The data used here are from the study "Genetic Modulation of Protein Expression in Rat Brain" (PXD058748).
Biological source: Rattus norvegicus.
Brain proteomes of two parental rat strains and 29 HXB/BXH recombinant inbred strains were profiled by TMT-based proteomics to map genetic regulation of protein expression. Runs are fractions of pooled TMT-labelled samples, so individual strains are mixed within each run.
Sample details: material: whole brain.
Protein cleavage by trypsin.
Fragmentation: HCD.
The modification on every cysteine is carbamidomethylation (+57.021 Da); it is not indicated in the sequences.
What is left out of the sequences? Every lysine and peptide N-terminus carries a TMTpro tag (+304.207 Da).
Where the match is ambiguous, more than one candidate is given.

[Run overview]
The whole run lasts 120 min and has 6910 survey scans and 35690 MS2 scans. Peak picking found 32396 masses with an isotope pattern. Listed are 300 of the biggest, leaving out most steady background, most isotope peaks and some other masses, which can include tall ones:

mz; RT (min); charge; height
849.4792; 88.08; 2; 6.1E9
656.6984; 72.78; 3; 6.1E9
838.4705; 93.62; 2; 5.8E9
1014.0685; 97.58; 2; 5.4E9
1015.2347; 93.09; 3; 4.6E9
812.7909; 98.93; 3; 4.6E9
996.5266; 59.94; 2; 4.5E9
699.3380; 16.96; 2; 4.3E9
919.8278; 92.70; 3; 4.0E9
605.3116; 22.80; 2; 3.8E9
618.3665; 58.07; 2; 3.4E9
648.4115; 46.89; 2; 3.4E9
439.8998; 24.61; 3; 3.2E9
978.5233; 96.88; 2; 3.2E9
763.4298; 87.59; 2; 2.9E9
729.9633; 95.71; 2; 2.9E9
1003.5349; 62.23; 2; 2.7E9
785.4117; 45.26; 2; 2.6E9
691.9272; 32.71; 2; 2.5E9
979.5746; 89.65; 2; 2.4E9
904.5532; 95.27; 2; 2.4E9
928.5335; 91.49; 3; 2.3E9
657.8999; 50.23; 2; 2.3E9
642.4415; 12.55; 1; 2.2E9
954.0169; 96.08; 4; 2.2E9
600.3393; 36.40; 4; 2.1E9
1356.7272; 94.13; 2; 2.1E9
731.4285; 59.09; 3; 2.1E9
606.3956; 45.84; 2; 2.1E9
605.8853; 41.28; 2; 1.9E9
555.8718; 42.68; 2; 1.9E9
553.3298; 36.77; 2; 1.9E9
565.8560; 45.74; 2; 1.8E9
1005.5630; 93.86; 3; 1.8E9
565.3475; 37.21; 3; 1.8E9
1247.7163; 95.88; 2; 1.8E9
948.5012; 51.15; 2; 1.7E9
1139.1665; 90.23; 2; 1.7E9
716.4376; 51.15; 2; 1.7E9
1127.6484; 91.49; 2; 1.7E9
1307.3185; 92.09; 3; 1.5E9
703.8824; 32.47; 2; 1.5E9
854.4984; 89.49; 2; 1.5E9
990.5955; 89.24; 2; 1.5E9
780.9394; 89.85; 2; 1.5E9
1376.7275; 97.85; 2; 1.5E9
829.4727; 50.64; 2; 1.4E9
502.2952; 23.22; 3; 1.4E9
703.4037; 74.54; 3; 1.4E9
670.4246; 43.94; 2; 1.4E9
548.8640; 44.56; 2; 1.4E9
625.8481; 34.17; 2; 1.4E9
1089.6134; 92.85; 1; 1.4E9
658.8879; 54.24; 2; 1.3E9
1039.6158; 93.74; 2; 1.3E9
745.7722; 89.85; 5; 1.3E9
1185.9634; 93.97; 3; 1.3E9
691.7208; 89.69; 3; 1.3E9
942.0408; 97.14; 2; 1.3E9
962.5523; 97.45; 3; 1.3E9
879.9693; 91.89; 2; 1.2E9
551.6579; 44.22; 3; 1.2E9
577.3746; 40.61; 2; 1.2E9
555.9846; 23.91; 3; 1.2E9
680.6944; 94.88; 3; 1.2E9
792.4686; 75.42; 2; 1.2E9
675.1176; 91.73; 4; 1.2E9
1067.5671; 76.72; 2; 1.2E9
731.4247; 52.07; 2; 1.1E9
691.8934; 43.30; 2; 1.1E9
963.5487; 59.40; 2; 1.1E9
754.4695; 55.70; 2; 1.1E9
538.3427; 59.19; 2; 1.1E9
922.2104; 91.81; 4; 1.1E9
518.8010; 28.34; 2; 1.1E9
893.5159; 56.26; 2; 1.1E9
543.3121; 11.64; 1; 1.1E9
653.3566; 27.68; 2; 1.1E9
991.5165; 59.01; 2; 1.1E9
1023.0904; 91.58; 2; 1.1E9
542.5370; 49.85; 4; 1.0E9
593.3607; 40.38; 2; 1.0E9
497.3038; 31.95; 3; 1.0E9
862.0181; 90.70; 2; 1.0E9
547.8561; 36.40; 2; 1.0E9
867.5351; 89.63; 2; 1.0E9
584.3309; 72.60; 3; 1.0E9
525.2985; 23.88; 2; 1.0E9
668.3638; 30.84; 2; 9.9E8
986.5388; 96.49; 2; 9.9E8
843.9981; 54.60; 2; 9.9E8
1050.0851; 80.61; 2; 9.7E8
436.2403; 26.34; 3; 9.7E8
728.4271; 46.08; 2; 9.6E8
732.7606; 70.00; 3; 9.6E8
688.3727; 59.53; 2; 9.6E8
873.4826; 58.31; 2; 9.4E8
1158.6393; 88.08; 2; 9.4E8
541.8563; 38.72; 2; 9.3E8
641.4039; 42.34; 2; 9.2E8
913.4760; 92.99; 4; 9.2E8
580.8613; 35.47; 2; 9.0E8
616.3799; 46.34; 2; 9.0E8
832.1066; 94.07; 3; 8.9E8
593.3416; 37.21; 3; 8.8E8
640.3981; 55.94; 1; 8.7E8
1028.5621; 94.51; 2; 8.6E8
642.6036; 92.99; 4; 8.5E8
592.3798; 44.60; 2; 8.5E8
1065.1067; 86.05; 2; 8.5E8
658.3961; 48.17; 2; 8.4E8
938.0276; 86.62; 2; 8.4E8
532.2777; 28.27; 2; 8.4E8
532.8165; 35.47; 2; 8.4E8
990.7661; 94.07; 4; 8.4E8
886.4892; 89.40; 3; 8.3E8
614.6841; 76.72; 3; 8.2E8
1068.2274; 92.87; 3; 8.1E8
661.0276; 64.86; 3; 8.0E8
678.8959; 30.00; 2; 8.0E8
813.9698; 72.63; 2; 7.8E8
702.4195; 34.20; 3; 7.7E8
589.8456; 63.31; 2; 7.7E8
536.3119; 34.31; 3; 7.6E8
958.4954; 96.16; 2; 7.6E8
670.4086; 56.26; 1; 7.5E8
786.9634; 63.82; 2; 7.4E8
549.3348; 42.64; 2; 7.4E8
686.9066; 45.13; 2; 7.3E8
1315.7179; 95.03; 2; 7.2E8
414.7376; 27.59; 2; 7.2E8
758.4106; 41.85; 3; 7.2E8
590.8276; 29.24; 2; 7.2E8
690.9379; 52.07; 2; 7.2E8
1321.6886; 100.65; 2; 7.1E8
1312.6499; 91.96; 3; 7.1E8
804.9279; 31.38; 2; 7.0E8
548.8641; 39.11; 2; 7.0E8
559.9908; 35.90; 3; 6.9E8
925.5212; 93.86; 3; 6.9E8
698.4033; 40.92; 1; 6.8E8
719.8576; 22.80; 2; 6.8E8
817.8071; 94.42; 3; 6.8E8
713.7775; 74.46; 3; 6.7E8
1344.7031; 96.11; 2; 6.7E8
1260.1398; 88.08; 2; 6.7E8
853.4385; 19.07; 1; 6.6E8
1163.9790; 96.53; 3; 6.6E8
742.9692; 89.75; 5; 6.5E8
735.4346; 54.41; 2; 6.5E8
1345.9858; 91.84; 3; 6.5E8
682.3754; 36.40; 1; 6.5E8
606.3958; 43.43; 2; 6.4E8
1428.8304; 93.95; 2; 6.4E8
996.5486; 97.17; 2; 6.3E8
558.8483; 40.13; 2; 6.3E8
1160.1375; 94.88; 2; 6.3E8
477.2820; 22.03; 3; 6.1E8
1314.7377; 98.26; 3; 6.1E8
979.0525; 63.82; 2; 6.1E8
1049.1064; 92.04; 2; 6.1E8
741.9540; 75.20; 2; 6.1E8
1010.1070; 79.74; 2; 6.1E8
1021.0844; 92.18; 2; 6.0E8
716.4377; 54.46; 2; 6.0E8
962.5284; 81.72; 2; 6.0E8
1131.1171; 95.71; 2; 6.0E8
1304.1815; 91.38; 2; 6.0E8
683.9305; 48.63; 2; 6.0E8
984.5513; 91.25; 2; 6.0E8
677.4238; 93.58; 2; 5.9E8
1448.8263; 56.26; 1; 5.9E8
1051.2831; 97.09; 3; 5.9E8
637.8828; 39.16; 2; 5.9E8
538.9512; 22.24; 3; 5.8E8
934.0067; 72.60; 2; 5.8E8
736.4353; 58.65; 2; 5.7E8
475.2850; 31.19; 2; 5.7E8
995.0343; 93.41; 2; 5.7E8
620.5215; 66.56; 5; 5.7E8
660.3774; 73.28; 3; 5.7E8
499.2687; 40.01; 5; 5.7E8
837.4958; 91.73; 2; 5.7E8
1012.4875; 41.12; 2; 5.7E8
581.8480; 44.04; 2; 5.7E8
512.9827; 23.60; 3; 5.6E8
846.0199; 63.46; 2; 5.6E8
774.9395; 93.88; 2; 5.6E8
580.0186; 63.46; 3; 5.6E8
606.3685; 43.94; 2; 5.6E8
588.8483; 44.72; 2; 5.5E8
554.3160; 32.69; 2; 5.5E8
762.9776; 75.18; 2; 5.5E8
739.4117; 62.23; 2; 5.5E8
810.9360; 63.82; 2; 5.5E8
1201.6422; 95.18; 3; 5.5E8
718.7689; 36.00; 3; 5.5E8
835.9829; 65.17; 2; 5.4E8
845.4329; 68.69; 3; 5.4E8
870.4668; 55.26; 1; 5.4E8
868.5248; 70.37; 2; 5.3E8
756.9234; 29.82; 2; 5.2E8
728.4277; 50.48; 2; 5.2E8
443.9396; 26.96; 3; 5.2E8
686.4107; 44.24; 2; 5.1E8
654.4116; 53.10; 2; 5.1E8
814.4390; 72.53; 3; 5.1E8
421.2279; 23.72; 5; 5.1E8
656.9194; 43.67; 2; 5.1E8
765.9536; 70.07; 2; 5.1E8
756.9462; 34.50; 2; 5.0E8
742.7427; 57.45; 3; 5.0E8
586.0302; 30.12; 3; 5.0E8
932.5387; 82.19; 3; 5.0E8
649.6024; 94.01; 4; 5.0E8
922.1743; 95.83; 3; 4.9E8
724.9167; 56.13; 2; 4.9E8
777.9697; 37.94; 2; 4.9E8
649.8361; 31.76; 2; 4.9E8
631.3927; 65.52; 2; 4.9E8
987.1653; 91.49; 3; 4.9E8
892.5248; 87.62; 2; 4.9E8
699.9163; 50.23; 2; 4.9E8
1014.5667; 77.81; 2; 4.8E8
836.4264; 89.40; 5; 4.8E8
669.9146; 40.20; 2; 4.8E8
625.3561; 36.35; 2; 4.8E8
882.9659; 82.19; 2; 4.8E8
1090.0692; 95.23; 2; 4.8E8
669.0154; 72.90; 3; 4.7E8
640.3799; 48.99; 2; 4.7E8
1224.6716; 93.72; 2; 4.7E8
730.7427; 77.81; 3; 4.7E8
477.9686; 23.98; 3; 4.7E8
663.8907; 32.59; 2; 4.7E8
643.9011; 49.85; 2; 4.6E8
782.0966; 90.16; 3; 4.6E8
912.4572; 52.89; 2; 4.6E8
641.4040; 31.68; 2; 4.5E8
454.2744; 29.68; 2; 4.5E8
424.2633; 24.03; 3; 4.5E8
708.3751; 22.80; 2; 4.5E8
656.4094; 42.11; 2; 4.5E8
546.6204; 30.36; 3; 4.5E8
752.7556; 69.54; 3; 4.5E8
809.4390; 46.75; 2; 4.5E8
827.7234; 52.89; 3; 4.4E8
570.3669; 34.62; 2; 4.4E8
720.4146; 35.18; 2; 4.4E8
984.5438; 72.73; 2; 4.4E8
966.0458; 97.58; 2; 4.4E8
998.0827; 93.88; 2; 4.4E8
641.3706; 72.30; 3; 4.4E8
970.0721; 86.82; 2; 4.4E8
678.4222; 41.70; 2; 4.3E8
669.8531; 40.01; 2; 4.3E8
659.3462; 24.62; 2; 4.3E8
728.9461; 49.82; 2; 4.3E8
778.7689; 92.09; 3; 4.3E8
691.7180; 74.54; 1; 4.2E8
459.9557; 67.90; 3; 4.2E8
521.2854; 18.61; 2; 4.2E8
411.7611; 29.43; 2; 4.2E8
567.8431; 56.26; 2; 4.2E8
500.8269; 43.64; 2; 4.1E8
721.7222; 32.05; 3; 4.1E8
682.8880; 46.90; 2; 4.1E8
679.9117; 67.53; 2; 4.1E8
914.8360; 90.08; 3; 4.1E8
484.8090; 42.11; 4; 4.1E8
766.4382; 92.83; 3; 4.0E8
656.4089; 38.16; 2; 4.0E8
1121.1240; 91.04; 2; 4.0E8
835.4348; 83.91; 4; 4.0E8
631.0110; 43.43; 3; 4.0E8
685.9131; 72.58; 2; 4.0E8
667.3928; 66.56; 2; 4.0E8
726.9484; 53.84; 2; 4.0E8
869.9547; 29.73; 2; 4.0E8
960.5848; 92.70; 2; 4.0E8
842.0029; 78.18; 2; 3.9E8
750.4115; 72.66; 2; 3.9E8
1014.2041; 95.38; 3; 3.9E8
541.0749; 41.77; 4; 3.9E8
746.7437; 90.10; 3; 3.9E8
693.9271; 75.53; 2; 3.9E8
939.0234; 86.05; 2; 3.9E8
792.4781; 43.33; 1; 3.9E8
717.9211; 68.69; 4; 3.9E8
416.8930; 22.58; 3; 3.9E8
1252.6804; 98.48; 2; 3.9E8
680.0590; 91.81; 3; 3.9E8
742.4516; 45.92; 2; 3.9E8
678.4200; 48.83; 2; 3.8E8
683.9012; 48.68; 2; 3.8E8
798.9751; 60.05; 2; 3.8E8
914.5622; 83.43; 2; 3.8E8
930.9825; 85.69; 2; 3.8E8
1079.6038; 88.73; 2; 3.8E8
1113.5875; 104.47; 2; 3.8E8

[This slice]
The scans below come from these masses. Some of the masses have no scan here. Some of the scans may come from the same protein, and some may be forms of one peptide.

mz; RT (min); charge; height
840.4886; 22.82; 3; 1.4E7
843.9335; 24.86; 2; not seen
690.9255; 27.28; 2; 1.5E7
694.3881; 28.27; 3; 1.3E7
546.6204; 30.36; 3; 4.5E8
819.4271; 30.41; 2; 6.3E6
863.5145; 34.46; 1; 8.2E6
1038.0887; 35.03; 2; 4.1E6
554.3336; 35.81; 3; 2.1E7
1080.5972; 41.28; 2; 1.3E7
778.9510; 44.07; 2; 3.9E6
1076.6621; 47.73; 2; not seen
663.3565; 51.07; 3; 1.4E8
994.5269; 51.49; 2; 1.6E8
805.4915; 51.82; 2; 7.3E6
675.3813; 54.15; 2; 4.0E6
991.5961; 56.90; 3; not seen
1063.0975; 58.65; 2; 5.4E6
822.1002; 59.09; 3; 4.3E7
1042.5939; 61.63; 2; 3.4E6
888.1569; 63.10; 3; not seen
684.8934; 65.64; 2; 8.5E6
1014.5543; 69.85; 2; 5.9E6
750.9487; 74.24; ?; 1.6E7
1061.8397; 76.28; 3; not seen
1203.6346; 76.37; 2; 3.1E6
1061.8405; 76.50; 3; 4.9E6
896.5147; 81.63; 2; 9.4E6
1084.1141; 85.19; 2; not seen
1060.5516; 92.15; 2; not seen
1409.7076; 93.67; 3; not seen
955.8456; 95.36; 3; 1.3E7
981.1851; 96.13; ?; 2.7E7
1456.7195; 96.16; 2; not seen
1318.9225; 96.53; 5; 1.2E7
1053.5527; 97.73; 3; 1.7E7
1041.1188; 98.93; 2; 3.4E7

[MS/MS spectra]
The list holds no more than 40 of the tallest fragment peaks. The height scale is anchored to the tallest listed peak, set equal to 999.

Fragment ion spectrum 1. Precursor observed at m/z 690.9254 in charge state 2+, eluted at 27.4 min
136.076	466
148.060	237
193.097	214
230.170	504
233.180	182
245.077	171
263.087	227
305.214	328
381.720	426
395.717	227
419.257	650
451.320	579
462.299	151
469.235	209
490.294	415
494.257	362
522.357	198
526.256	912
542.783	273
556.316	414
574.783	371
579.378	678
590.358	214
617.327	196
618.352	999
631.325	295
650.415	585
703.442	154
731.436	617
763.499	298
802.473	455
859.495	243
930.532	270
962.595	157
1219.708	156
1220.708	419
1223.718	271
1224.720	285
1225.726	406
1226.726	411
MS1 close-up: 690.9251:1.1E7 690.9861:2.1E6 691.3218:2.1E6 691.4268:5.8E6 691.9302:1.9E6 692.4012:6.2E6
Assigned peaks: intact tag 305.21, b1 419.26, y1 451.32, a2 462.30, b2 490.29, y2 522.36, y3 579.38, a3 590.36, b3 618.35, y4 650.42, a4 703.44, b4 731.44, y5 763.50, b5 802.47, b6 859.50, b7 930.53, y7 962.60
Match: NAQLAGAK
How sure: almost certain
Protein: Glutamate carboxypeptidase 2 (Folh1, P70627)

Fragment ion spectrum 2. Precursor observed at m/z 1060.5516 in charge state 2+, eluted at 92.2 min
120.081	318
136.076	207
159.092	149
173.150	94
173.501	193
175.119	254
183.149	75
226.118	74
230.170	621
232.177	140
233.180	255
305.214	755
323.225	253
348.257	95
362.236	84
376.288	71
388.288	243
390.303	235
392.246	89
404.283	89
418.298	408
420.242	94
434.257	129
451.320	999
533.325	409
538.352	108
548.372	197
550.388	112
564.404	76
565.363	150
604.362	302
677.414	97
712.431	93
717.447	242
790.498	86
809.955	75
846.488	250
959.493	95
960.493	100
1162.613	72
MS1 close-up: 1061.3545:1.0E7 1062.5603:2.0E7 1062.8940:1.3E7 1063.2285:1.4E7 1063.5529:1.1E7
Assigned peaks: immonium F 120.08, immonium W 159.09, intact tag 305.21, a1 390.30, b1 418.30, y1 451.32, b2 533.33, y2 565.36, b3 604.36, y3 712.43, b4 717.45, b5 846.49, y5 959.49, y5 isotope 960.49
Match: LDALEWESCFNK
How sure: almost certain
Protein: Golgi brefeldin A resistant guanine nucleotide exchange factor 1 (Gbf1, F1M8X9)

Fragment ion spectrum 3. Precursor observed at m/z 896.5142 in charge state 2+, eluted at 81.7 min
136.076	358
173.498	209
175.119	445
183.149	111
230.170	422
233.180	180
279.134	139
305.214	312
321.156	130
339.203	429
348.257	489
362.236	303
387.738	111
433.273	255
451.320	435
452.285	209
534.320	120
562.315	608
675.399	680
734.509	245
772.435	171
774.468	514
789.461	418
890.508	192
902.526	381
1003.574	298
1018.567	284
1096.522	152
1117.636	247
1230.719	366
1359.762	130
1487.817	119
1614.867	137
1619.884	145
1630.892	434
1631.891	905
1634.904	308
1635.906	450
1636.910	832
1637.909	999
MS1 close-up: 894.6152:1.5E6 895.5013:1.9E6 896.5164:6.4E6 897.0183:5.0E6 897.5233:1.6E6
Assigned peaks: immonium Y 136.08, y1 175.12, intact tag 305.21, y2-NH3 321.16, PLQ internal 339.20, b1 362.24, b2 433.27, PLQL internal 452.29, a3 534.32, b3 562.32, b4 675.40, y6-NH3 772.44, b5 774.47, y6 789.46, y7 890.51, b6 902.53, b7 1003.57, y8 1018.57, y9 1117.64, y10 1230.72, y11 1359.76
Match: GAELVQTPLQLYR
How sure: almost certain
Protein: LYR motif-containing protein 9 (Lyrm9, B2RZD7)

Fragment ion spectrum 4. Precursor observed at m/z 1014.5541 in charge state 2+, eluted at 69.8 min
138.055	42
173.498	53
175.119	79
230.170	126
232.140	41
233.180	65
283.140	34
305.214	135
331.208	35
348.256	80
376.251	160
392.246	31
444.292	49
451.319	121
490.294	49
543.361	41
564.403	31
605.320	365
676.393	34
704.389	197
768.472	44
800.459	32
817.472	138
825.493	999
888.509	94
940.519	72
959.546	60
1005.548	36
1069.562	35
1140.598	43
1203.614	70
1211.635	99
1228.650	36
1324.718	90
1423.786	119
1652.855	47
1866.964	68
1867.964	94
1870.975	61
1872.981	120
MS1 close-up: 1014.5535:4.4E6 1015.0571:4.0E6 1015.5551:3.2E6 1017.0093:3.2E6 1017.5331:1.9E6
Assigned peaks: y1 175.12, y2 232.14, GPQ internal 283.14, intact tag 305.21, y3 331.21, a1 348.26, b1 376.25, y4 444.29, b2 490.29, y5 543.36, b3 605.32, a4 676.39, b4 704.39, y7 768.47, b5 817.47, y8 825.49, b6 888.51, y9 940.52, b7 959.55, parent-H2O++ 1005.55, y10 1069.56, y11 1140.60, b9 1203.61, y12 1211.64, y13 1324.72, y14 1423.79, y16 1652.86
Match: ANDVIAAEDGPQVLVGR
How sure: almost certain
Protein: Membrane-associated phosphatidylinositol transfer protein 3 (Pitpnm3, M0RDK4)

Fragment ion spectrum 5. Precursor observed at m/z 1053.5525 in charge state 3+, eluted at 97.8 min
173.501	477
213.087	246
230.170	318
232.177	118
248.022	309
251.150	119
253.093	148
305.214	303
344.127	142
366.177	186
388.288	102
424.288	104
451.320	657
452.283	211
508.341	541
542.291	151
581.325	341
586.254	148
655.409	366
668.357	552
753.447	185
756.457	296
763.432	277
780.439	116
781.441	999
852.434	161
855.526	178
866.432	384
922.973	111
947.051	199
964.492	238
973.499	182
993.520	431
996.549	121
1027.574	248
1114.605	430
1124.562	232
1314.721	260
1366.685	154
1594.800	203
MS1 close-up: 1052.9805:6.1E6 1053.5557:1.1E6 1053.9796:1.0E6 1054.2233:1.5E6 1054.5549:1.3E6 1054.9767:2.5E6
Assigned peaks: PD internal 213.09, HL internal 251.15, DH internal 253.09, intact tag 305.21, PDM internal 344.13, LDH internal 366.18, a1 424.29, y1 451.32, b1 452.28, y2 508.34, b2 581.33, PDMLE internal 586.25, y3 655.41, b3 668.36, a4 753.45, y4 756.46, b4-H2O 763.43, b4 781.44, y5 855.53, b12++ 866.43, b13++ 922.97, b14-H2O++ 964.49, b14++ 973.50, b6 993.52, y7 1027.57, y8 1114.61, b7 1124.56, y10 1314.72, b9 1366.69, b11 1594.80
Match: FESIPDMLELDHLTVSGDVTFGK
How sure: almost certain
Protein: UTP--glucose-1-phosphate uridylyltransferase (Ugp2, A0A9K3Y8H8)

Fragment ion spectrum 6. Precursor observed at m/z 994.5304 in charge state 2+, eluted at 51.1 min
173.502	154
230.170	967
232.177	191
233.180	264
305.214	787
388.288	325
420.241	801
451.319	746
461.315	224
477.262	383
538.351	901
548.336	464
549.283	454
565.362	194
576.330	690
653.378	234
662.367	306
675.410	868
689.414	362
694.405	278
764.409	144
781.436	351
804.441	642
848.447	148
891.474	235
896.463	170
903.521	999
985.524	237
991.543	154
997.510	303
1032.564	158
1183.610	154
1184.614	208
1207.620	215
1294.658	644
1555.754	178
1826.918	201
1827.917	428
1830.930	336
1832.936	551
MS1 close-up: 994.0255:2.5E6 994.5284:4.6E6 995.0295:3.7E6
Assigned peaks: intact tag 305.21, y1 451.32, b1 461.32, y2-NH3 548.34, y2 565.36, b3 675.41, y3 694.41, b5 903.52, parent-H2O++ 985.52, b6 1032.56, b8 1294.66
Match: RVDIDEFDENK
How sure: almost certain
Protein: Actin-related protein 2/3 complex subunit 5-like protein (Arpc5l, A1L108)
Further peaks fit a co-eluting peptide: DGVLDSVTDQDSK, 2+, precursor 994.03. Ions: b2 477.26, y2 538.35, b3 576.33, y3 653.38, b4 689.41, y4 781.44, b5 804.44, b6 891.47, y5 896.46, y6 997.51, y8 1183.61

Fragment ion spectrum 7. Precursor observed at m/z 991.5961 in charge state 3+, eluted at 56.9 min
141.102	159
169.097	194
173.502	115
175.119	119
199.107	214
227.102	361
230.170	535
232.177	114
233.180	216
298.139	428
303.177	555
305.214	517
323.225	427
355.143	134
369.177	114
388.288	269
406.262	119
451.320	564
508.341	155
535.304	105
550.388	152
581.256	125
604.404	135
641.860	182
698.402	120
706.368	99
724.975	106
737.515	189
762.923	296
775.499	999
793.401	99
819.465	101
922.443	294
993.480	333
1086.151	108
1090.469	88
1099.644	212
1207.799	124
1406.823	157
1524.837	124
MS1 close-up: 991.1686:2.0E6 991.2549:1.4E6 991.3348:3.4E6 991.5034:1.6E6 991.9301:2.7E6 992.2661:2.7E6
Assigned peaks: intact tag 305.21, y1 451.32, y2 550.39, y5++ 604.40, b6++ 641.86, b7++ 698.40, y7++ 724.98, b1 737.52, b8++ 762.92, y4 775.50, b9++ 819.47, b11++ 1099.64, y5 1207.80, b8 1524.84
Match: KAESEELEIQKPQVK
How sure: almost certain
Protein: SRC kinase signaling inhibitor 1 (Srcin1, Q9QXY2)

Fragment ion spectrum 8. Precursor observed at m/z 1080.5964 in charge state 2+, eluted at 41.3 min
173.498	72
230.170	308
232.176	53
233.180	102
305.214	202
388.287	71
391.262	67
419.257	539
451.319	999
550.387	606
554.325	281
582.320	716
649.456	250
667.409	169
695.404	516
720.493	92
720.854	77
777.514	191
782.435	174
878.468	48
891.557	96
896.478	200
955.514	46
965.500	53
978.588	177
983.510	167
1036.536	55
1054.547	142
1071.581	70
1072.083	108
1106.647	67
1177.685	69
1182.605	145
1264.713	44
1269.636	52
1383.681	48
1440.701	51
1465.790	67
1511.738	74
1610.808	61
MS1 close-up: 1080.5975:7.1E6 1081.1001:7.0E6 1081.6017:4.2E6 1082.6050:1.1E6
Assigned peaks: intact tag 305.21, a1 391.26, b1 419.26, y1 451.32, y2 550.39, a2 554.33, b2 582.32, y3 649.46, a3 667.41, b3 695.40, y4 720.49, y5 777.51, b4 782.44, b5-H2O 878.47, y6 891.56, b5 896.48, a6 955.51, b6-H2O 965.50, y7 978.59, b6 983.51, b7-H2O 1036.54, b7 1054.55, parent-NH3++ 1072.08, y8 1106.65, y9 1177.69, b8 1182.61, y10 1264.71, b9 1269.64, b10 1383.68, b11 1440.70, y12 1465.79, b12 1511.74, b13 1610.81
Match: NYISNSAQSNGAVVK
How sure: almost certain
Protein: Neurexin-1 (Nrxn1, A0A8I6GKK5) (or a close relative)

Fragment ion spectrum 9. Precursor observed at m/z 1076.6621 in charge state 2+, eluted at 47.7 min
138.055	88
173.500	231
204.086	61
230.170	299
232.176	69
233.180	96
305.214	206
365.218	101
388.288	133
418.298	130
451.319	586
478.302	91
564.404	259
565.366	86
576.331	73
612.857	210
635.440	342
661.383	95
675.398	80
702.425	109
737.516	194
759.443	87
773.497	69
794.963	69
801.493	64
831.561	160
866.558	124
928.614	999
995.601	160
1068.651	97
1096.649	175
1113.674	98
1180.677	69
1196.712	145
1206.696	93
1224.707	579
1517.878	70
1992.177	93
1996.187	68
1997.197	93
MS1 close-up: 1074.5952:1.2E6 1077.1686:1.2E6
Assigned peaks: intact tag 305.21, PPVA internal 365.22, y1 451.32, PPVAL internal 478.30, y2 564.40, b5++ 612.86, y3 635.44, b6++ 661.38, b1 737.52, b8++ 759.44, b9++ 794.96, y5 831.56, b2 866.56, y6 928.61, b3 995.60, a4 1068.65, b4 1096.65, a5 1196.71, b5-H2O 1206.70, b5 1224.71, b8 1517.88
Match: KEETQPPVALK
How sure: almost certain
Protein: SERPINE1 mRNA-binding protein 1 (Serbp1, Q6AXS5)

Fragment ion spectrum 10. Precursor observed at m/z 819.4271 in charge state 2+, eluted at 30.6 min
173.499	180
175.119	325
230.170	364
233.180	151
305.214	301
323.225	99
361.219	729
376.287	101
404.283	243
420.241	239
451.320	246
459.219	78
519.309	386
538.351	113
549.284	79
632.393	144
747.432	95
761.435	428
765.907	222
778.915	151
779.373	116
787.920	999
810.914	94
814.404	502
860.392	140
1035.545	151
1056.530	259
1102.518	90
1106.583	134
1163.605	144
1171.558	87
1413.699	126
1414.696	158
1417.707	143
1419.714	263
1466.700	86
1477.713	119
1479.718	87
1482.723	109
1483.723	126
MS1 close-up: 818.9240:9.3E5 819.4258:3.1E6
Assigned peaks: intact tag 305.21, b1 420.24, y1 451.32, y2 538.35, b2 549.28, b4 779.37, parent-NH3++ 810.91
Match: DETESSFSK
How sure: highly likely
Protein: Pleckstrin homology and RhoGEF domain containing G1 (Plekhg1, A0ABK0LJM1)

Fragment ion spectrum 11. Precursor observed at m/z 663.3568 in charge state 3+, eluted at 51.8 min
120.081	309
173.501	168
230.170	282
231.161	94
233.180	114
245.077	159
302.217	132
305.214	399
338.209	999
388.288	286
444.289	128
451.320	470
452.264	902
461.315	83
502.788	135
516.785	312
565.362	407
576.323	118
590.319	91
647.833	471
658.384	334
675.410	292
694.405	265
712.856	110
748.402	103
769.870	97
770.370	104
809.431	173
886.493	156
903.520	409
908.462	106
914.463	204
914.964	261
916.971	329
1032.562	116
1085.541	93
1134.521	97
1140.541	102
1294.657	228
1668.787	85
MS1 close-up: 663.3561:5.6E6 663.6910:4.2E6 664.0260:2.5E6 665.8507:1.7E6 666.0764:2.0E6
Same neutral mass as scan 6, in a different charge state. Shared peaks include that scan's b1, b3, b5, b6, b8, y1, y2 and y3.
Assigned peaks: immonium F 120.08, b1++ 231.16, DE internal 245.08, intact tag 305.21, b3++ 338.21, y1 451.32, b5++ 452.26, b1 461.32, b6++ 516.79, y2 565.36, b7++ 590.32, b8++ 647.83, b3-NH3 658.38, b3 675.41, y3 694.41, y4 809.43, b5-NH3 886.49, b5 903.52, b6 1032.56, y6 1085.54, b8 1294.66
Match: RVDIDEFDENK
How sure: almost certain
Protein: Actin-related protein 2/3 complex subunit 5-like protein (Arpc5l, A1L108)

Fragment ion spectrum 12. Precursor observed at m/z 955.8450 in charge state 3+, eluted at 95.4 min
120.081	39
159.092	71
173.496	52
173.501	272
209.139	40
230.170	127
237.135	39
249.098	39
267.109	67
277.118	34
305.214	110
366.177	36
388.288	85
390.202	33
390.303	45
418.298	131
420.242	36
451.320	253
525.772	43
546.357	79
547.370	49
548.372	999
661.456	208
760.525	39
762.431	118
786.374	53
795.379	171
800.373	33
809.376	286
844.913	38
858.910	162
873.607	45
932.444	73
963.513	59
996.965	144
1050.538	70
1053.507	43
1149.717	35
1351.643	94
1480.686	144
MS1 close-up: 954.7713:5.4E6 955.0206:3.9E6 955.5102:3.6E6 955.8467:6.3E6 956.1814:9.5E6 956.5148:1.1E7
Assigned peaks: immonium F 120.08, immonium W 159.09, HV-CO internal 209.14, HV internal 237.14, EH-H2O internal 249.10, EH internal 267.11, FE internal 277.12, intact tag 305.21, EHV internal 366.18, FEL internal 390.20, a1 390.30, b1 418.30, y1 451.32, b2 546.36, y2 548.37, y3 661.46, y4 760.53, b4 762.43, b11-H2O++ 800.37, b11++ 809.38, b12++ 858.91, y5 873.61, b13++ 932.44, b6 963.51, b14++ 996.97, b7 1050.54, b15++ 1053.51, y7 1149.72, b9 1351.64, b10 1480.69
Match: LQTDSNSWDEHVFELVLPK
How sure: almost certain
Protein: Dual E2 ubiquitin-conjugating enzyme/E3 ubiquitin-protein ligase BIRC6 (Birc6, A0A0G2JZ53)

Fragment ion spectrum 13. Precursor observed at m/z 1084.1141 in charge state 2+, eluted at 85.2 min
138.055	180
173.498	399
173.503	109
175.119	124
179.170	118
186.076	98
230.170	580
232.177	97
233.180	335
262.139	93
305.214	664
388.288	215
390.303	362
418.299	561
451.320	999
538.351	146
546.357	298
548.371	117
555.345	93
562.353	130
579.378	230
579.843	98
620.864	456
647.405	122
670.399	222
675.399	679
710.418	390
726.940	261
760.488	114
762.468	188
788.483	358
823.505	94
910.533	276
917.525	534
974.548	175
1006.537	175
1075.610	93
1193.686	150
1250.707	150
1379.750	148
Assigned peaks: intact tag 305.21, a1 390.30, b1 418.30, y1 451.32, b2 546.36, y2-NH3 562.35, y2 579.38, a3 647.41, b3 675.40, y3 710.42, a4 760.49, b4 788.48, y4 823.51, y5 910.53, b5 917.53, b6 974.55, parent-NH3++ 1075.61, y8 1193.69, y9 1250.71, y10 1379.75
Match: LQEIEGPSVSIMQK
How sure: almost certain
Protein: Collagen alpha-1(XIV) chain (Col14a1, A6HRH1)

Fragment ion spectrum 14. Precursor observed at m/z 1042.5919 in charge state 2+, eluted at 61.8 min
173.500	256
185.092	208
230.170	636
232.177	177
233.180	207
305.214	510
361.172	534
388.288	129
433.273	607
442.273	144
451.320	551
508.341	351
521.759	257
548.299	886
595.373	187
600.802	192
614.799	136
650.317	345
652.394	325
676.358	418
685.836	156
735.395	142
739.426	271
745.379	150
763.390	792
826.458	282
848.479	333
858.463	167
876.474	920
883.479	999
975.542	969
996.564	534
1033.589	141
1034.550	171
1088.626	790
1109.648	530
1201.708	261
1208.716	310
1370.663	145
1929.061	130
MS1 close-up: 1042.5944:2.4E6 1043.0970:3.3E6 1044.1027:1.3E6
Assigned peaks: intact tag 305.21, b1 433.27, y1 451.32, y2 508.34, b2 548.30, y3 595.37, y4 652.39, b3 676.36, a4 735.40, y5 739.43, b4-H2O 745.38, b4 763.39, y6 826.46, a5 848.48, b5-H2O 858.46, b5 876.47, y7 883.48, b6 975.54, y8 996.56, parent-H2O++ 1033.59, b7 1088.63, y9 1109.65, b8 1201.71, y10 1208.72
Match: QDQSIVLLGSSGSGK
How sure: almost certain
Protein: Unconventional myosin-XVIIIa (Myo18a, D3ZFD0)

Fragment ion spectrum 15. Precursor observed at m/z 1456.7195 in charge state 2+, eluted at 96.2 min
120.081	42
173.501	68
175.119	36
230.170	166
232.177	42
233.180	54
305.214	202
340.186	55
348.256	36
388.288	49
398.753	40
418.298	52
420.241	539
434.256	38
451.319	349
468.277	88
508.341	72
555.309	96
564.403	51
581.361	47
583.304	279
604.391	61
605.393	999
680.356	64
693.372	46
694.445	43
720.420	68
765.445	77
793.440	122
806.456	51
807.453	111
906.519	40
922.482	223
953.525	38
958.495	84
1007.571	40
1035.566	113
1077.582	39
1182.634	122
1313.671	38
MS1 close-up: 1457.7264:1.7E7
Assigned peaks: immonium F 120.08, intact tag 305.21, PLE internal 340.19, b1 420.24, y1 451.32, y2 508.34, a2 555.31, b2 583.30, y3 605.39, b3 680.36, y4 720.42, a4 765.45, b4 793.44, y5 807.45, y6 906.52, b5 922.48, a6 1007.57, b6 1035.57, y8 1077.58, b7 1182.63, b8 1313.67
Match: DYPLELFMAQCYGNVSDPGK
How sure: almost certain
Protein: 2-oxoisovalerate dehydrogenase subunit alpha, mitochondrial (Bckdha, P11960)

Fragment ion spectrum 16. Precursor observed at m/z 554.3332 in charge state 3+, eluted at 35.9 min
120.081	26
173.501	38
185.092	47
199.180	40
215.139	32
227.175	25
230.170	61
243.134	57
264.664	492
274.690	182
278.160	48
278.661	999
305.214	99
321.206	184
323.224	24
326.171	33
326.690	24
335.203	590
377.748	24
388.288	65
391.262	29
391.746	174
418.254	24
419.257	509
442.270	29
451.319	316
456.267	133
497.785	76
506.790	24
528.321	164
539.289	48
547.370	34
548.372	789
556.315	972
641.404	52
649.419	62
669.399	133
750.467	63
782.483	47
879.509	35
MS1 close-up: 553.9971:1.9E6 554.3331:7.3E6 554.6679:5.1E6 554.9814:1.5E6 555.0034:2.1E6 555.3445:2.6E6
Assigned peaks: LL-CO internal 199.18, LE-CO internal 215.14, LL internal 227.18, LE internal 243.13, y2++ 274.69, b2++ 278.66, intact tag 305.21, b3-NH3++ 326.69, b3++ 335.20, a1 391.26, b4++ 391.75, b1 419.26, y1 451.32, b5++ 456.27, b6-H2O++ 497.79, b6++ 506.79, a2 528.32, b2-NH3 539.29, y2 548.37, b2 556.32, a3 641.40, y3 649.42, b3 669.40, y4 750.47, b4 782.48, y5 879.51
Match: NHLLETTPK
How sure: almost certain
Protein: Serine/threonine-protein kinase TAO1 (Taok1, O88664)

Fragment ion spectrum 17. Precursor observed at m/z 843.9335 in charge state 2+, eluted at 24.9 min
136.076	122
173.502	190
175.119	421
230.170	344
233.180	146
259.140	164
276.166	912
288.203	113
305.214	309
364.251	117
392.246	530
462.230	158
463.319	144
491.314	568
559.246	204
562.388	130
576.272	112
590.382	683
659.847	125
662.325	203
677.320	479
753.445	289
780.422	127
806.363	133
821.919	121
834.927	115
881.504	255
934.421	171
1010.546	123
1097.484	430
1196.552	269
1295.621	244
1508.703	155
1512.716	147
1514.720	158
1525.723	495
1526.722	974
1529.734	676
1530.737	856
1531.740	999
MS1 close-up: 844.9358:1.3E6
Assigned peaks: immonium Y 136.08, y1 175.12, y2-NH3 259.14, y2 276.17, intact tag 305.21, a1 364.25, b1 392.25, y4 462.23, a2 463.32, b2 491.31, y5-NH3 559.25, a3 562.39, y5 576.27, b3 590.38, y6 677.32, b4 753.45, y7 806.36, parent-H2O++ 834.93, b5 881.50, y8 934.42, b6 1010.55, y9 1097.48, y10 1196.55, y11 1295.62
Match: SVVYQETNGETR
How sure: almost certain
Protein: Phosphoribosyl pyrophosphate synthase-associated protein 1 (Prpsap1, Q63468)

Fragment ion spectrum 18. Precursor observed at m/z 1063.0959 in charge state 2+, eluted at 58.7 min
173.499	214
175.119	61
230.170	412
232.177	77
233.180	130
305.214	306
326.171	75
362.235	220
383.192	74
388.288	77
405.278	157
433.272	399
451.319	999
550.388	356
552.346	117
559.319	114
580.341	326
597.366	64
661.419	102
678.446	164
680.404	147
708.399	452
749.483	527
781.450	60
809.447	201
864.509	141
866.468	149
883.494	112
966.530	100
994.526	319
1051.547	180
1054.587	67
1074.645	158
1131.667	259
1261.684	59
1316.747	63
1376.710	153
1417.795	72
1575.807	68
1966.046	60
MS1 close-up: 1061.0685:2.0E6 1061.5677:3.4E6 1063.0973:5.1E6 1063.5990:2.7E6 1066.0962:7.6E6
Assigned peaks: intact tag 305.21, PLD internal 326.17, b1 362.24, GPLD internal 383.19, a2 405.28, b2 433.27, y1 451.32, y2 550.39, a3 552.35, b3 580.34, y3-NH3 661.42, y3 678.45, a4 680.40, b4 708.40, y4 749.48, a5 781.45, b5 809.45, y5 864.51, b6 866.47, a7 966.53, b7 994.53, b8 1051.55, parent-NH3++ 1054.59, y7 1074.65, y8 1131.67, b10 1261.68, y10 1316.75, b11 1376.71, y11 1417.80, b13 1575.81
Match: GAFQTGQGPLDAQVK
How sure: almost certain
Protein: Dual E2 ubiquitin-conjugating enzyme/E3 ubiquitin-protein ligase BIRC6 (Birc6, A0A0G2JZ53)

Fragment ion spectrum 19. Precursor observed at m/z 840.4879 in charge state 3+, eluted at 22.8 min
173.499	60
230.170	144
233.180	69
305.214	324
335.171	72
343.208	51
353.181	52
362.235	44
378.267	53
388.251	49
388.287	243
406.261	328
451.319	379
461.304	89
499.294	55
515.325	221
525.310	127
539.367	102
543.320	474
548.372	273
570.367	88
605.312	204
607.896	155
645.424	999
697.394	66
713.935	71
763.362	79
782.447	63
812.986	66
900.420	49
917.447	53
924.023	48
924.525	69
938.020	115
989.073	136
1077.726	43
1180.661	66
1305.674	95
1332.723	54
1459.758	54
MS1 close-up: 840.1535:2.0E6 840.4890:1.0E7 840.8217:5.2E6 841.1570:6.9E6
Assigned peaks: intact tag 305.21, PGPT internal 353.18, a1 378.27, b1 406.26, y1 451.32, a2 515.33, b2-H2O 525.31, y4++ 539.37, b2 543.32, y2 548.37, HK internal 570.37, y5++ 607.90, y3 645.42, b4 697.39, y7++ 713.94, PDHK internal 782.45, y9++ 812.99, b12++ 938.02, y13++ 989.07, y4 1077.73, b10 1305.67
Match: THPGPTPTPDHKPPK
How sure: almost certain
Protein: SRC kinase signaling inhibitor 1 (Srcin1, Q9QXY2)

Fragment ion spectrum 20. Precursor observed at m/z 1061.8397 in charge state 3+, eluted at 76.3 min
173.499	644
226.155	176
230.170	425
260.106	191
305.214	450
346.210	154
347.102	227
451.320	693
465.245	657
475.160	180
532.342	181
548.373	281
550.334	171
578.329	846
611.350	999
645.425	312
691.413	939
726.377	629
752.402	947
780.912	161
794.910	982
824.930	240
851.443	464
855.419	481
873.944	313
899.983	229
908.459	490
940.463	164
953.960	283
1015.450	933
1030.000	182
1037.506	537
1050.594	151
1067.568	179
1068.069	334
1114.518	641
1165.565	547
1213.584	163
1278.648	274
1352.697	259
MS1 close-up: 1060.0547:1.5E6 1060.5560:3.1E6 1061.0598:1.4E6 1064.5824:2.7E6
Assigned peaks: CV internal 260.11, intact tag 305.21, CGE internal 347.10, y1 451.32, b1 465.25, CGEQ internal 475.16, a2 550.33, b2 578.33, y2 611.35, b3 691.41, y3 726.38, b4 851.44, y4 855.42, b5 908.46, y5 1015.45, b6 1037.51, y6 1114.52, b7 1165.57, y7 1213.58, b8 1278.65
Match: CILCGEQLGM[Oxidation]LGSACVVCEDCK
How sure: almost certain
Protein: Rabphilin-3A (Rph3a, P47709)

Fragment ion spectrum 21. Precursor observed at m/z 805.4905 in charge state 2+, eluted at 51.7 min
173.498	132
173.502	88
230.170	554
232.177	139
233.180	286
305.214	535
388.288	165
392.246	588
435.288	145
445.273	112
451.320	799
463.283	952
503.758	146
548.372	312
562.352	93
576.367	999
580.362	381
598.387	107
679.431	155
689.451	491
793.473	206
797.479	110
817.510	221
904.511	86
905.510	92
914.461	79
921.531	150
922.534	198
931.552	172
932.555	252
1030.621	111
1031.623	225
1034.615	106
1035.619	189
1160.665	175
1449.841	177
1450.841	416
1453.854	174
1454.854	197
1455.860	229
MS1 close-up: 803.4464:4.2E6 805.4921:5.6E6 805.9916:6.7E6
Assigned peaks: intact tag 305.21, b1 392.25, a2 435.29, b2-H2O 445.27, y1 451.32, b2 463.28, a3 548.37, y2-H2O 562.35, b3 576.37, y2 580.36, y3 679.43, b4 689.45, y4 793.47, b5 817.51, y5-NH3 904.51, y5-NH3 isotope 905.51, y5 921.53, b6 931.55, b7 1030.62, y6 1034.62
Match: SAIIQNVEK
How sure: almost certain
Protein: 1-phosphatidylinositol 4,5-bisphosphate phosphodiesterase gamma-1 (Plcg1, P10686)

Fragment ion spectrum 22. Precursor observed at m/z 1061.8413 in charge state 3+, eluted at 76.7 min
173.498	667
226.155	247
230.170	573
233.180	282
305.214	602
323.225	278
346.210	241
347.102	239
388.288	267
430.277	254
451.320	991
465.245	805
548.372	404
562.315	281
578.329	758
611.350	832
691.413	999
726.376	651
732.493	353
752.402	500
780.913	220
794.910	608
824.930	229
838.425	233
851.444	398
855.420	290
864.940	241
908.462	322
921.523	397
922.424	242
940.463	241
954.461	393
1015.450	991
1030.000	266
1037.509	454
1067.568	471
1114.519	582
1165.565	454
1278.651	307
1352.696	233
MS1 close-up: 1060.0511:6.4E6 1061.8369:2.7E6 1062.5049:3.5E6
Same precursor as scan 20 and at about the same time. Shared peaks include scan 20's b7, b8, y1, y2, y3, y4, y5 and y6.
Assigned peaks: intact tag 305.21, CGE internal 347.10, y1 451.32, b1 465.25, b2 578.33, y2 611.35, b3 691.41, y3 726.38, b4 851.44, y4 855.42, b5 908.46, y5 1015.45, b6 1037.51, y6 1114.52, b7 1165.57, b8 1278.65
Match: CILCGEQLGM[Oxidation]LGSACVVCEDCK
How sure: highly likely
Protein: Rabphilin-3A (Rph3a, P47709)

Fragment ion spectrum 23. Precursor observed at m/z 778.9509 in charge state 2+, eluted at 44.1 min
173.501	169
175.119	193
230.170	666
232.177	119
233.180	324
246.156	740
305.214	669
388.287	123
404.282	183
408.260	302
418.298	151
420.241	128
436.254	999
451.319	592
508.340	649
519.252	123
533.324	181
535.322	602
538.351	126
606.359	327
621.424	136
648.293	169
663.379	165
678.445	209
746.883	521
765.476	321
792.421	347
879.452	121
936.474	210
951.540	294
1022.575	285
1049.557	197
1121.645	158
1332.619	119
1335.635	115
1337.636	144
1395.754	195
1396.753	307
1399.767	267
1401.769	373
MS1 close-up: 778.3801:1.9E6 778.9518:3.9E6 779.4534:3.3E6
Assigned peaks: intact tag 305.21, a1 408.26, b1 436.25, y1 451.32, y2 508.34, b2 535.32, b3 606.36, y3 621.42, b4 663.38, y4 678.45, y5 765.48, b5 792.42, b6 879.45, b7 936.47, y7 951.54, y8 1022.58, b8 1049.56, y9 1121.65
Match: MVAGESGLGK
How sure: almost certain
Protein: Septin-4 (Septin4, A0A096MJN4) (or a close relative)

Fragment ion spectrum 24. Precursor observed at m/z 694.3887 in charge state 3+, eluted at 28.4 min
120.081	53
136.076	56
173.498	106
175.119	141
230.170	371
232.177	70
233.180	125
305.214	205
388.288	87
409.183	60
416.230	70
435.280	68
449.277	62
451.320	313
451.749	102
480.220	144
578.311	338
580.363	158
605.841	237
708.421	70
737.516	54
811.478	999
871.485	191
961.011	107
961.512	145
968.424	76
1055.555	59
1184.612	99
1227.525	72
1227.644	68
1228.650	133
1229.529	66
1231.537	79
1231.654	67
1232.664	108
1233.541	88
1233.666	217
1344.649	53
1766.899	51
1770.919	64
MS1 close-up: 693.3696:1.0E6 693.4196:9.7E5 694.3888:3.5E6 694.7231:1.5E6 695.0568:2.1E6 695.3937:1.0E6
Assigned peaks: immonium Y 136.08, intact tag 305.21, b2++ 449.28, y1 451.32, y2 580.36, b5++ 605.84, y3 708.42, b1 737.52, y4 871.49, y7 1184.61, y8 1344.65
Match: KCPTDYQEK
How sure: almost certain
Protein: LMBR1 domain containing 2 (Lmbrd2, D3ZUP8)

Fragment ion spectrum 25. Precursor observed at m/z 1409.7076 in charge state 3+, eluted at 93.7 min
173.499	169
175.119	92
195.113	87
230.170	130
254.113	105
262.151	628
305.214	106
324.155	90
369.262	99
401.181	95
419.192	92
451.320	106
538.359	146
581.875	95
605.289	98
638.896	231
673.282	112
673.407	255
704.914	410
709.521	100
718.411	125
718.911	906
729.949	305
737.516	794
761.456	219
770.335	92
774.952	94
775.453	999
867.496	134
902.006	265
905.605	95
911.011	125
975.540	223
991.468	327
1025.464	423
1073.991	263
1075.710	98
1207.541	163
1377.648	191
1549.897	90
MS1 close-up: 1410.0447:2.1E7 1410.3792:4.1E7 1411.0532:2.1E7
Assigned peaks: y1 175.12, PP internal 195.11, y2 262.15, intact tag 305.21, PPE internal 324.16, b1++ 369.26, PSSF internal 419.19, b5++ 538.36, b6++ 581.88, y5 605.29, b7++ 638.90, PPESFD internal 673.28, a1 709.52, b8++ 718.91, b1 737.52, b9++ 775.45, b11++ 867.50, b12-H2O++ 902.01, b3 905.61, b12++ 911.01, b13-H2O++ 975.54, y9 991.47, y19++ 1025.46, y20++ 1073.99, b5 1075.71, y11 1207.54, y13 1377.65, b9 1549.90
Match: KPAGISNCLPSSFLPPPESFDAVTDSGIEEVDSR
How sure: highly likely
Protein: SH3 and multiple ankyrin repeat domains protein 2 (Shank2, Q9QX74)

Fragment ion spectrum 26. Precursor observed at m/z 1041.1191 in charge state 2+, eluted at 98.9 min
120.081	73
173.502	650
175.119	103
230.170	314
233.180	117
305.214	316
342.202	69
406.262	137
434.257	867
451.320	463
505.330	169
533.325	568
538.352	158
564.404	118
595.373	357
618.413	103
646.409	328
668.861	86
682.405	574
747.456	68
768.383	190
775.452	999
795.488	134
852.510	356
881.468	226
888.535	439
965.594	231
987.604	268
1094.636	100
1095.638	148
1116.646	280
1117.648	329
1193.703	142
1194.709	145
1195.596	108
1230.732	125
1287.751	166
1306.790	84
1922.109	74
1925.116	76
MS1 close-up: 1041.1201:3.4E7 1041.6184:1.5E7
Assigned peaks: intact tag 305.21, VLE internal 342.20, a1 406.26, b1 434.26, y1 451.32, a2 505.33, b2 533.33, y2 538.35, y3 595.37, a3 618.41, b3 646.41, y4 682.41, a4 747.46, b4 775.45, y5 795.49, y6 852.51, b5 888.54, y7 965.59, b6 987.60, y8 1094.64, b7 1116.65, b7 isotope 1117.65, y9 1193.70, y9 isotope 1194.71, y10 1306.79
Match: EVLEIVELGISGSK
How sure: almost certain
Protein: Ral GTPase-activating protein subunit beta (Ralgapb, P86410)

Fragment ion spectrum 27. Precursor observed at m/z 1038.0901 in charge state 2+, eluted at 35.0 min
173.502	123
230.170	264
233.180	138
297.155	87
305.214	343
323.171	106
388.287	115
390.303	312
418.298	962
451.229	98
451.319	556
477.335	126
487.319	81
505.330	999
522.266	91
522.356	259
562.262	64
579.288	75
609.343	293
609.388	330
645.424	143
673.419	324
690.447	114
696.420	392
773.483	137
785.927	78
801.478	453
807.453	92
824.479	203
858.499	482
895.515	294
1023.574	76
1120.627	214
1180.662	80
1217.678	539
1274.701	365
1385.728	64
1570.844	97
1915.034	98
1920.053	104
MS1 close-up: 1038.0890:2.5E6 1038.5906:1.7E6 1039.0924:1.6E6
Assigned peaks: PAQ internal 297.16, intact tag 305.21, PPQ internal 323.17, a1 390.30, b1 418.30, PAQGP internal 451.23, y1 451.32, a2 477.34, b2-H2O 487.32, b2 505.33, PPQAQ internal 522.27, y2 522.36, y9++ 609.34, y3 609.39, a4 645.42, b4 673.42, y4 696.42, a5 773.48, y13++ 785.93, b5 801.48, y5-NH3 807.45, y5 824.48, b6 858.50, y6 895.52, y7 1023.57, y8 1120.63, b9 1180.66, y9 1217.68, y10 1274.70, y11-NH3 1385.73, y13 1570.84
Match: LSPAQGPPQAQSSAK
How sure: almost certain
Protein: WD repeat-containing protein 91 (Wdr91, B2RYI0)

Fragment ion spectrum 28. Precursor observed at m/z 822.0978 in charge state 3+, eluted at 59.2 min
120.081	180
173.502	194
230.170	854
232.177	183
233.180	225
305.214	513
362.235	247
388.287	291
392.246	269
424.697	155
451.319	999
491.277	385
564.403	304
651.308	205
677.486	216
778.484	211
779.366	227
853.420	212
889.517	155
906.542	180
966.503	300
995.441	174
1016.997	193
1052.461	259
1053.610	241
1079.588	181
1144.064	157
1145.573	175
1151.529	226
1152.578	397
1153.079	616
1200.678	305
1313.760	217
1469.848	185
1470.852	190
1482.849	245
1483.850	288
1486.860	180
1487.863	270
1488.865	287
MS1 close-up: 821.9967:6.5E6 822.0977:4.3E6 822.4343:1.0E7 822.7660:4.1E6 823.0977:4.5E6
Assigned peaks: immonium F 120.08, intact tag 305.21, b1 362.24, y1 451.32, b2 491.28, b3 651.31, y4 778.48, b4 779.37, y5-NH3 889.52, y5 906.54, b6 995.44, b7 1052.46, y6 1053.61, b8 1151.53, y7 1200.68, y8 1313.76, y10 1469.85, y10 isotope 1470.85
Match: GECQSEGVLFFQGNRK
How sure: almost certain
Protein: Hemopexin (Hpx, P20059)
Further peaks fit a co-eluting peptide: SSTSEGLLLK, 2+, precursor 822.00. Ions: y2 564.40, y3 677.49, b6 853.42, b7 966.50, b8 1079.59

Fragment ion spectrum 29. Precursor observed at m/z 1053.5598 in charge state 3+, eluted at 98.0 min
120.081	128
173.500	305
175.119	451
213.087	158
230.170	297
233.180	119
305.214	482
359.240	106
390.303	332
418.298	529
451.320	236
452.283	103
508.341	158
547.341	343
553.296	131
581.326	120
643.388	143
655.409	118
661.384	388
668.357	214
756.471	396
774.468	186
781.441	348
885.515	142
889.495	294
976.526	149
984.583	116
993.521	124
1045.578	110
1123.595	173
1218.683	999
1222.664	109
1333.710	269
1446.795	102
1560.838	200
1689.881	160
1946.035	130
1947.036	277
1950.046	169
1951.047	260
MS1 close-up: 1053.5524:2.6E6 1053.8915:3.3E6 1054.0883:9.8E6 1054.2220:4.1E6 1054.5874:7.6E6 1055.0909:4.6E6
The same precursor as scan 5 and at about the same time. Shared peaks include that scan's b1, b2, b3, b4, b6, y1, y2 and y3.
Assigned peaks: immonium F 120.08, intact tag 305.21, y1 451.32, b1 452.28, y2 508.34, b2 581.33, y3 655.41, b3 668.36, b4 781.44, b6 993.52
Match: FESIPDMLELDHLTVSGDVTFGK
How sure: highly likely
Protein: UTP--glucose-1-phosphate uridylyltransferase (Ugp2, A0A9K3Y8H8)
Further peaks fit a co-eluting peptide: LENIDSFVELGQVALR, 2+, precursor 1054.09. Ions: y1 175.12, y3 359.24, b2 547.34, y6 643.39, b3 661.38, y7 756.47, b4 774.47, y8 885.52, b5 889.50, b6 976.53, y9 984.58, b7 1123.60, y11 1218.68, b8 1222.66, y12 1333.71, y13 1446.80, y14 1560.84, y15 1689.88

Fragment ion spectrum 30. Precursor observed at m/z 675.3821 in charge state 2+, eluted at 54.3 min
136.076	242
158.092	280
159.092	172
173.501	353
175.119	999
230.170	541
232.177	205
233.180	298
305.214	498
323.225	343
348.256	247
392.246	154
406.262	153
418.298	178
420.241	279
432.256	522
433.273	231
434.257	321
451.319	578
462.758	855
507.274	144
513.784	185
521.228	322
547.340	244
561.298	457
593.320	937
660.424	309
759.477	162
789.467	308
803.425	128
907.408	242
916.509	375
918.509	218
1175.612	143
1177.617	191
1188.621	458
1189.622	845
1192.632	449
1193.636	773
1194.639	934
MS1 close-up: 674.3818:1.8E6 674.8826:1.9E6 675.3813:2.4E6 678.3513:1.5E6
Assigned peaks: y1-NH3 158.09, y1 175.12, intact tag 305.21, a1 406.26, y4 432.26, b1 434.26, b2 547.34, y5 561.30, b3 660.42, b4 789.47, y7 803.43, y8 916.51, b5 918.51
Match: ELLEESGLR
How sure: almost certain
Protein: Oxidized purine nucleoside triphosphate hydrolase (Nudt1, P53369)

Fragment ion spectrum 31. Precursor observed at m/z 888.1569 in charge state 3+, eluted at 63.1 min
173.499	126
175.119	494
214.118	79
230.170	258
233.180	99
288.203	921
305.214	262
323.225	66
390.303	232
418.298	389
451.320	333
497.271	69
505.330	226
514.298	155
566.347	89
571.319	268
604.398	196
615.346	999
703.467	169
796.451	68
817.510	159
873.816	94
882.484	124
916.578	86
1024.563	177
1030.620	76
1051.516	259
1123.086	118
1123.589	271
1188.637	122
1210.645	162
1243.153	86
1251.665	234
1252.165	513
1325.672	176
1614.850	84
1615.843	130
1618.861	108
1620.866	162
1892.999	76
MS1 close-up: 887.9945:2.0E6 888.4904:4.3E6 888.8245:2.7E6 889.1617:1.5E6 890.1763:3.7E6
Assigned peaks: y1 175.12, VN internal 214.12, y2 288.20, intact tag 305.21, a1 390.30, b1 418.30, y4-NH3 497.27, b2 505.33, y4 514.30, b3 604.40, y5 615.35, b4 703.47, b5 817.51, parent-NH3+++ 882.48, b6 916.58, b16++ 1024.56, b7 1030.62, y9 1051.52, y20++ 1123.09, y20++ isotope 1123.59
Match: ISVVNVNPTNIRPHSDTPEIR
How sure: almost certain
Protein: non-specific serine/threonine protein kinase (Tnik, A0A0G2K490)

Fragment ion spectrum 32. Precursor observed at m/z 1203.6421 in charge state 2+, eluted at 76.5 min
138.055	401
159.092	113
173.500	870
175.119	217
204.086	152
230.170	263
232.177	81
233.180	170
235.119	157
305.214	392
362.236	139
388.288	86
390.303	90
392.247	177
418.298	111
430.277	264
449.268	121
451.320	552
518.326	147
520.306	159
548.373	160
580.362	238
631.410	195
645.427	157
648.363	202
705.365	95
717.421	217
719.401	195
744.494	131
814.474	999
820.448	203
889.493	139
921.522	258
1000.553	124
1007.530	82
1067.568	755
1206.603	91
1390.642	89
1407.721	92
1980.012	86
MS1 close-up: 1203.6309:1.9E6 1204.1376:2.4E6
Assigned peaks: immonium W 159.09, intact tag 305.21, b1 392.25, b2 449.27, y1 451.32, b3 520.31, y2 580.36, b4 648.36, y3 717.42, b5 719.40, y4 814.47, b6 820.45, y5 1000.55, b9 1206.60
Match: SGAQATWAELSWPHEK
How sure: almost certain
Protein: Hemopexin (Hpx, P20059)

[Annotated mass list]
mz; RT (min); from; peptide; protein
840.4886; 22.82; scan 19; THPGPTPTPDHKPPK; Srcin1
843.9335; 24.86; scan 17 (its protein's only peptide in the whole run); SVVYQETNGETR; Prpsap1 (rests on one peptide)
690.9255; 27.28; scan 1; NAQLAGAK; Folh1
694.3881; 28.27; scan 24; KCPTDYQEK; Lmbrd2
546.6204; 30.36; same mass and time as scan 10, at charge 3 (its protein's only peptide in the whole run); DETESSFSK; Plekhg1 (rests on one peptide)
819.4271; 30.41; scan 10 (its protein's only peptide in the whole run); DETESSFSK; Plekhg1 (rests on one peptide)
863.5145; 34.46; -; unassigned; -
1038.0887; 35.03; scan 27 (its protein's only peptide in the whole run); LSPAQGPPQAQSSAK; Wdr91 (rests on one peptide)
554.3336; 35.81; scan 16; NHLLETTPK; Taok1
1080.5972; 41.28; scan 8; NYISNSAQSNGAVVK; Nrxn1 (or a close relative)
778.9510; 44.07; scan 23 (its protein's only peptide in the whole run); MVAGESGLGK; Septin4 (or a close relative) (rests on one peptide)
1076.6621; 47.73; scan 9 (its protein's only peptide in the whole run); KEETQPPVALK; Serbp1 (rests on one peptide)
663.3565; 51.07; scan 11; RVDIDEFDENK; Arpc5l
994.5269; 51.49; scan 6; RVDIDEFDENK; Arpc5l
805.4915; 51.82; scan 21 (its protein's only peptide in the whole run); SAIIQNVEK; Plcg1 (rests on one peptide)
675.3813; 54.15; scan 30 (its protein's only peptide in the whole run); ELLEESGLR; Nudt1 (rests on one peptide)
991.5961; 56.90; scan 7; KAESEELEIQKPQVK; Srcin1
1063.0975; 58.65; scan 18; GAFQTGQGPLDAQVK; Birc6
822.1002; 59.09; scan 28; GECQSEGVLFFQGNRK; Hpx
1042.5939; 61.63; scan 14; QDQSIVLLGSSGSGK; Myo18a
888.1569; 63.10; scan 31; ISVVNVNPTNIRPHSDTPEIR; Tnik
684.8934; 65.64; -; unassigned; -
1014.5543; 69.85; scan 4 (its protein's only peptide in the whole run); ANDVIAAEDGPQVLVGR; Pitpnm3 (rests on one peptide)
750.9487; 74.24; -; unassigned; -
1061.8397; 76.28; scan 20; CILCGEQLGM[Oxidation]LGSACVVCEDCK; Rph3a
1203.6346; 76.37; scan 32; SGAQATWAELSWPHEK; Hpx
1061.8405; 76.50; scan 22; CILCGEQLGM[Oxidation]LGSACVVCEDCK; Rph3a
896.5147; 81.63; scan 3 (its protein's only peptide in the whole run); GAELVQTPLQLYR; Lyrm9 (rests on one peptide)
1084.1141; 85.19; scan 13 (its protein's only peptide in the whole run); LQEIEGPSVSIMQK; Col14a1 (rests on one peptide)
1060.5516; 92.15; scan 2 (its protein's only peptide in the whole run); LDALEWESCFNK; Gbf1 (rests on one peptide)
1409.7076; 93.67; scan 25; KPAGISNCLPSSFLPPPESFDAVTDSGIEEVDSR; Shank2
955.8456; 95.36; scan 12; LQTDSNSWDEHVFELVLPK; Birc6
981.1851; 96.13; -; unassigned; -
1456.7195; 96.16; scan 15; DYPLELFMAQCYGNVSDPGK; Bckdha
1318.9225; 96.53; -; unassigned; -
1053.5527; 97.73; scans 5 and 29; FESIPDMLELDHLTVSGDVTFGK; Ugp2
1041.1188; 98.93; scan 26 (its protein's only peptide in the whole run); EVLEIVELGISGSK; Ralgapb (rests on one peptide)

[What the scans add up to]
- Scans 7 and 19: 2 peptides of SRC kinase signaling inhibitor 1 (Srcin1, Q9QXY2). These scans cover residues 988-1002 and 1074-1088 of its 1197 residues.
- Scans 12 and 18: 2 peptides of Dual E2 ubiquitin-conjugating enzyme/E3 ubiquitin-protein ligase BIRC6 (Birc6, A0A0G2JZ53). These scans cover residues 1139-1157 and 2914-2928 of its 4949 residues.
- Scans 28 and 32: 2 peptides of Hemopexin (Hpx, P20059). These scans cover residues 151-166 and 385-400 of its 460 residues.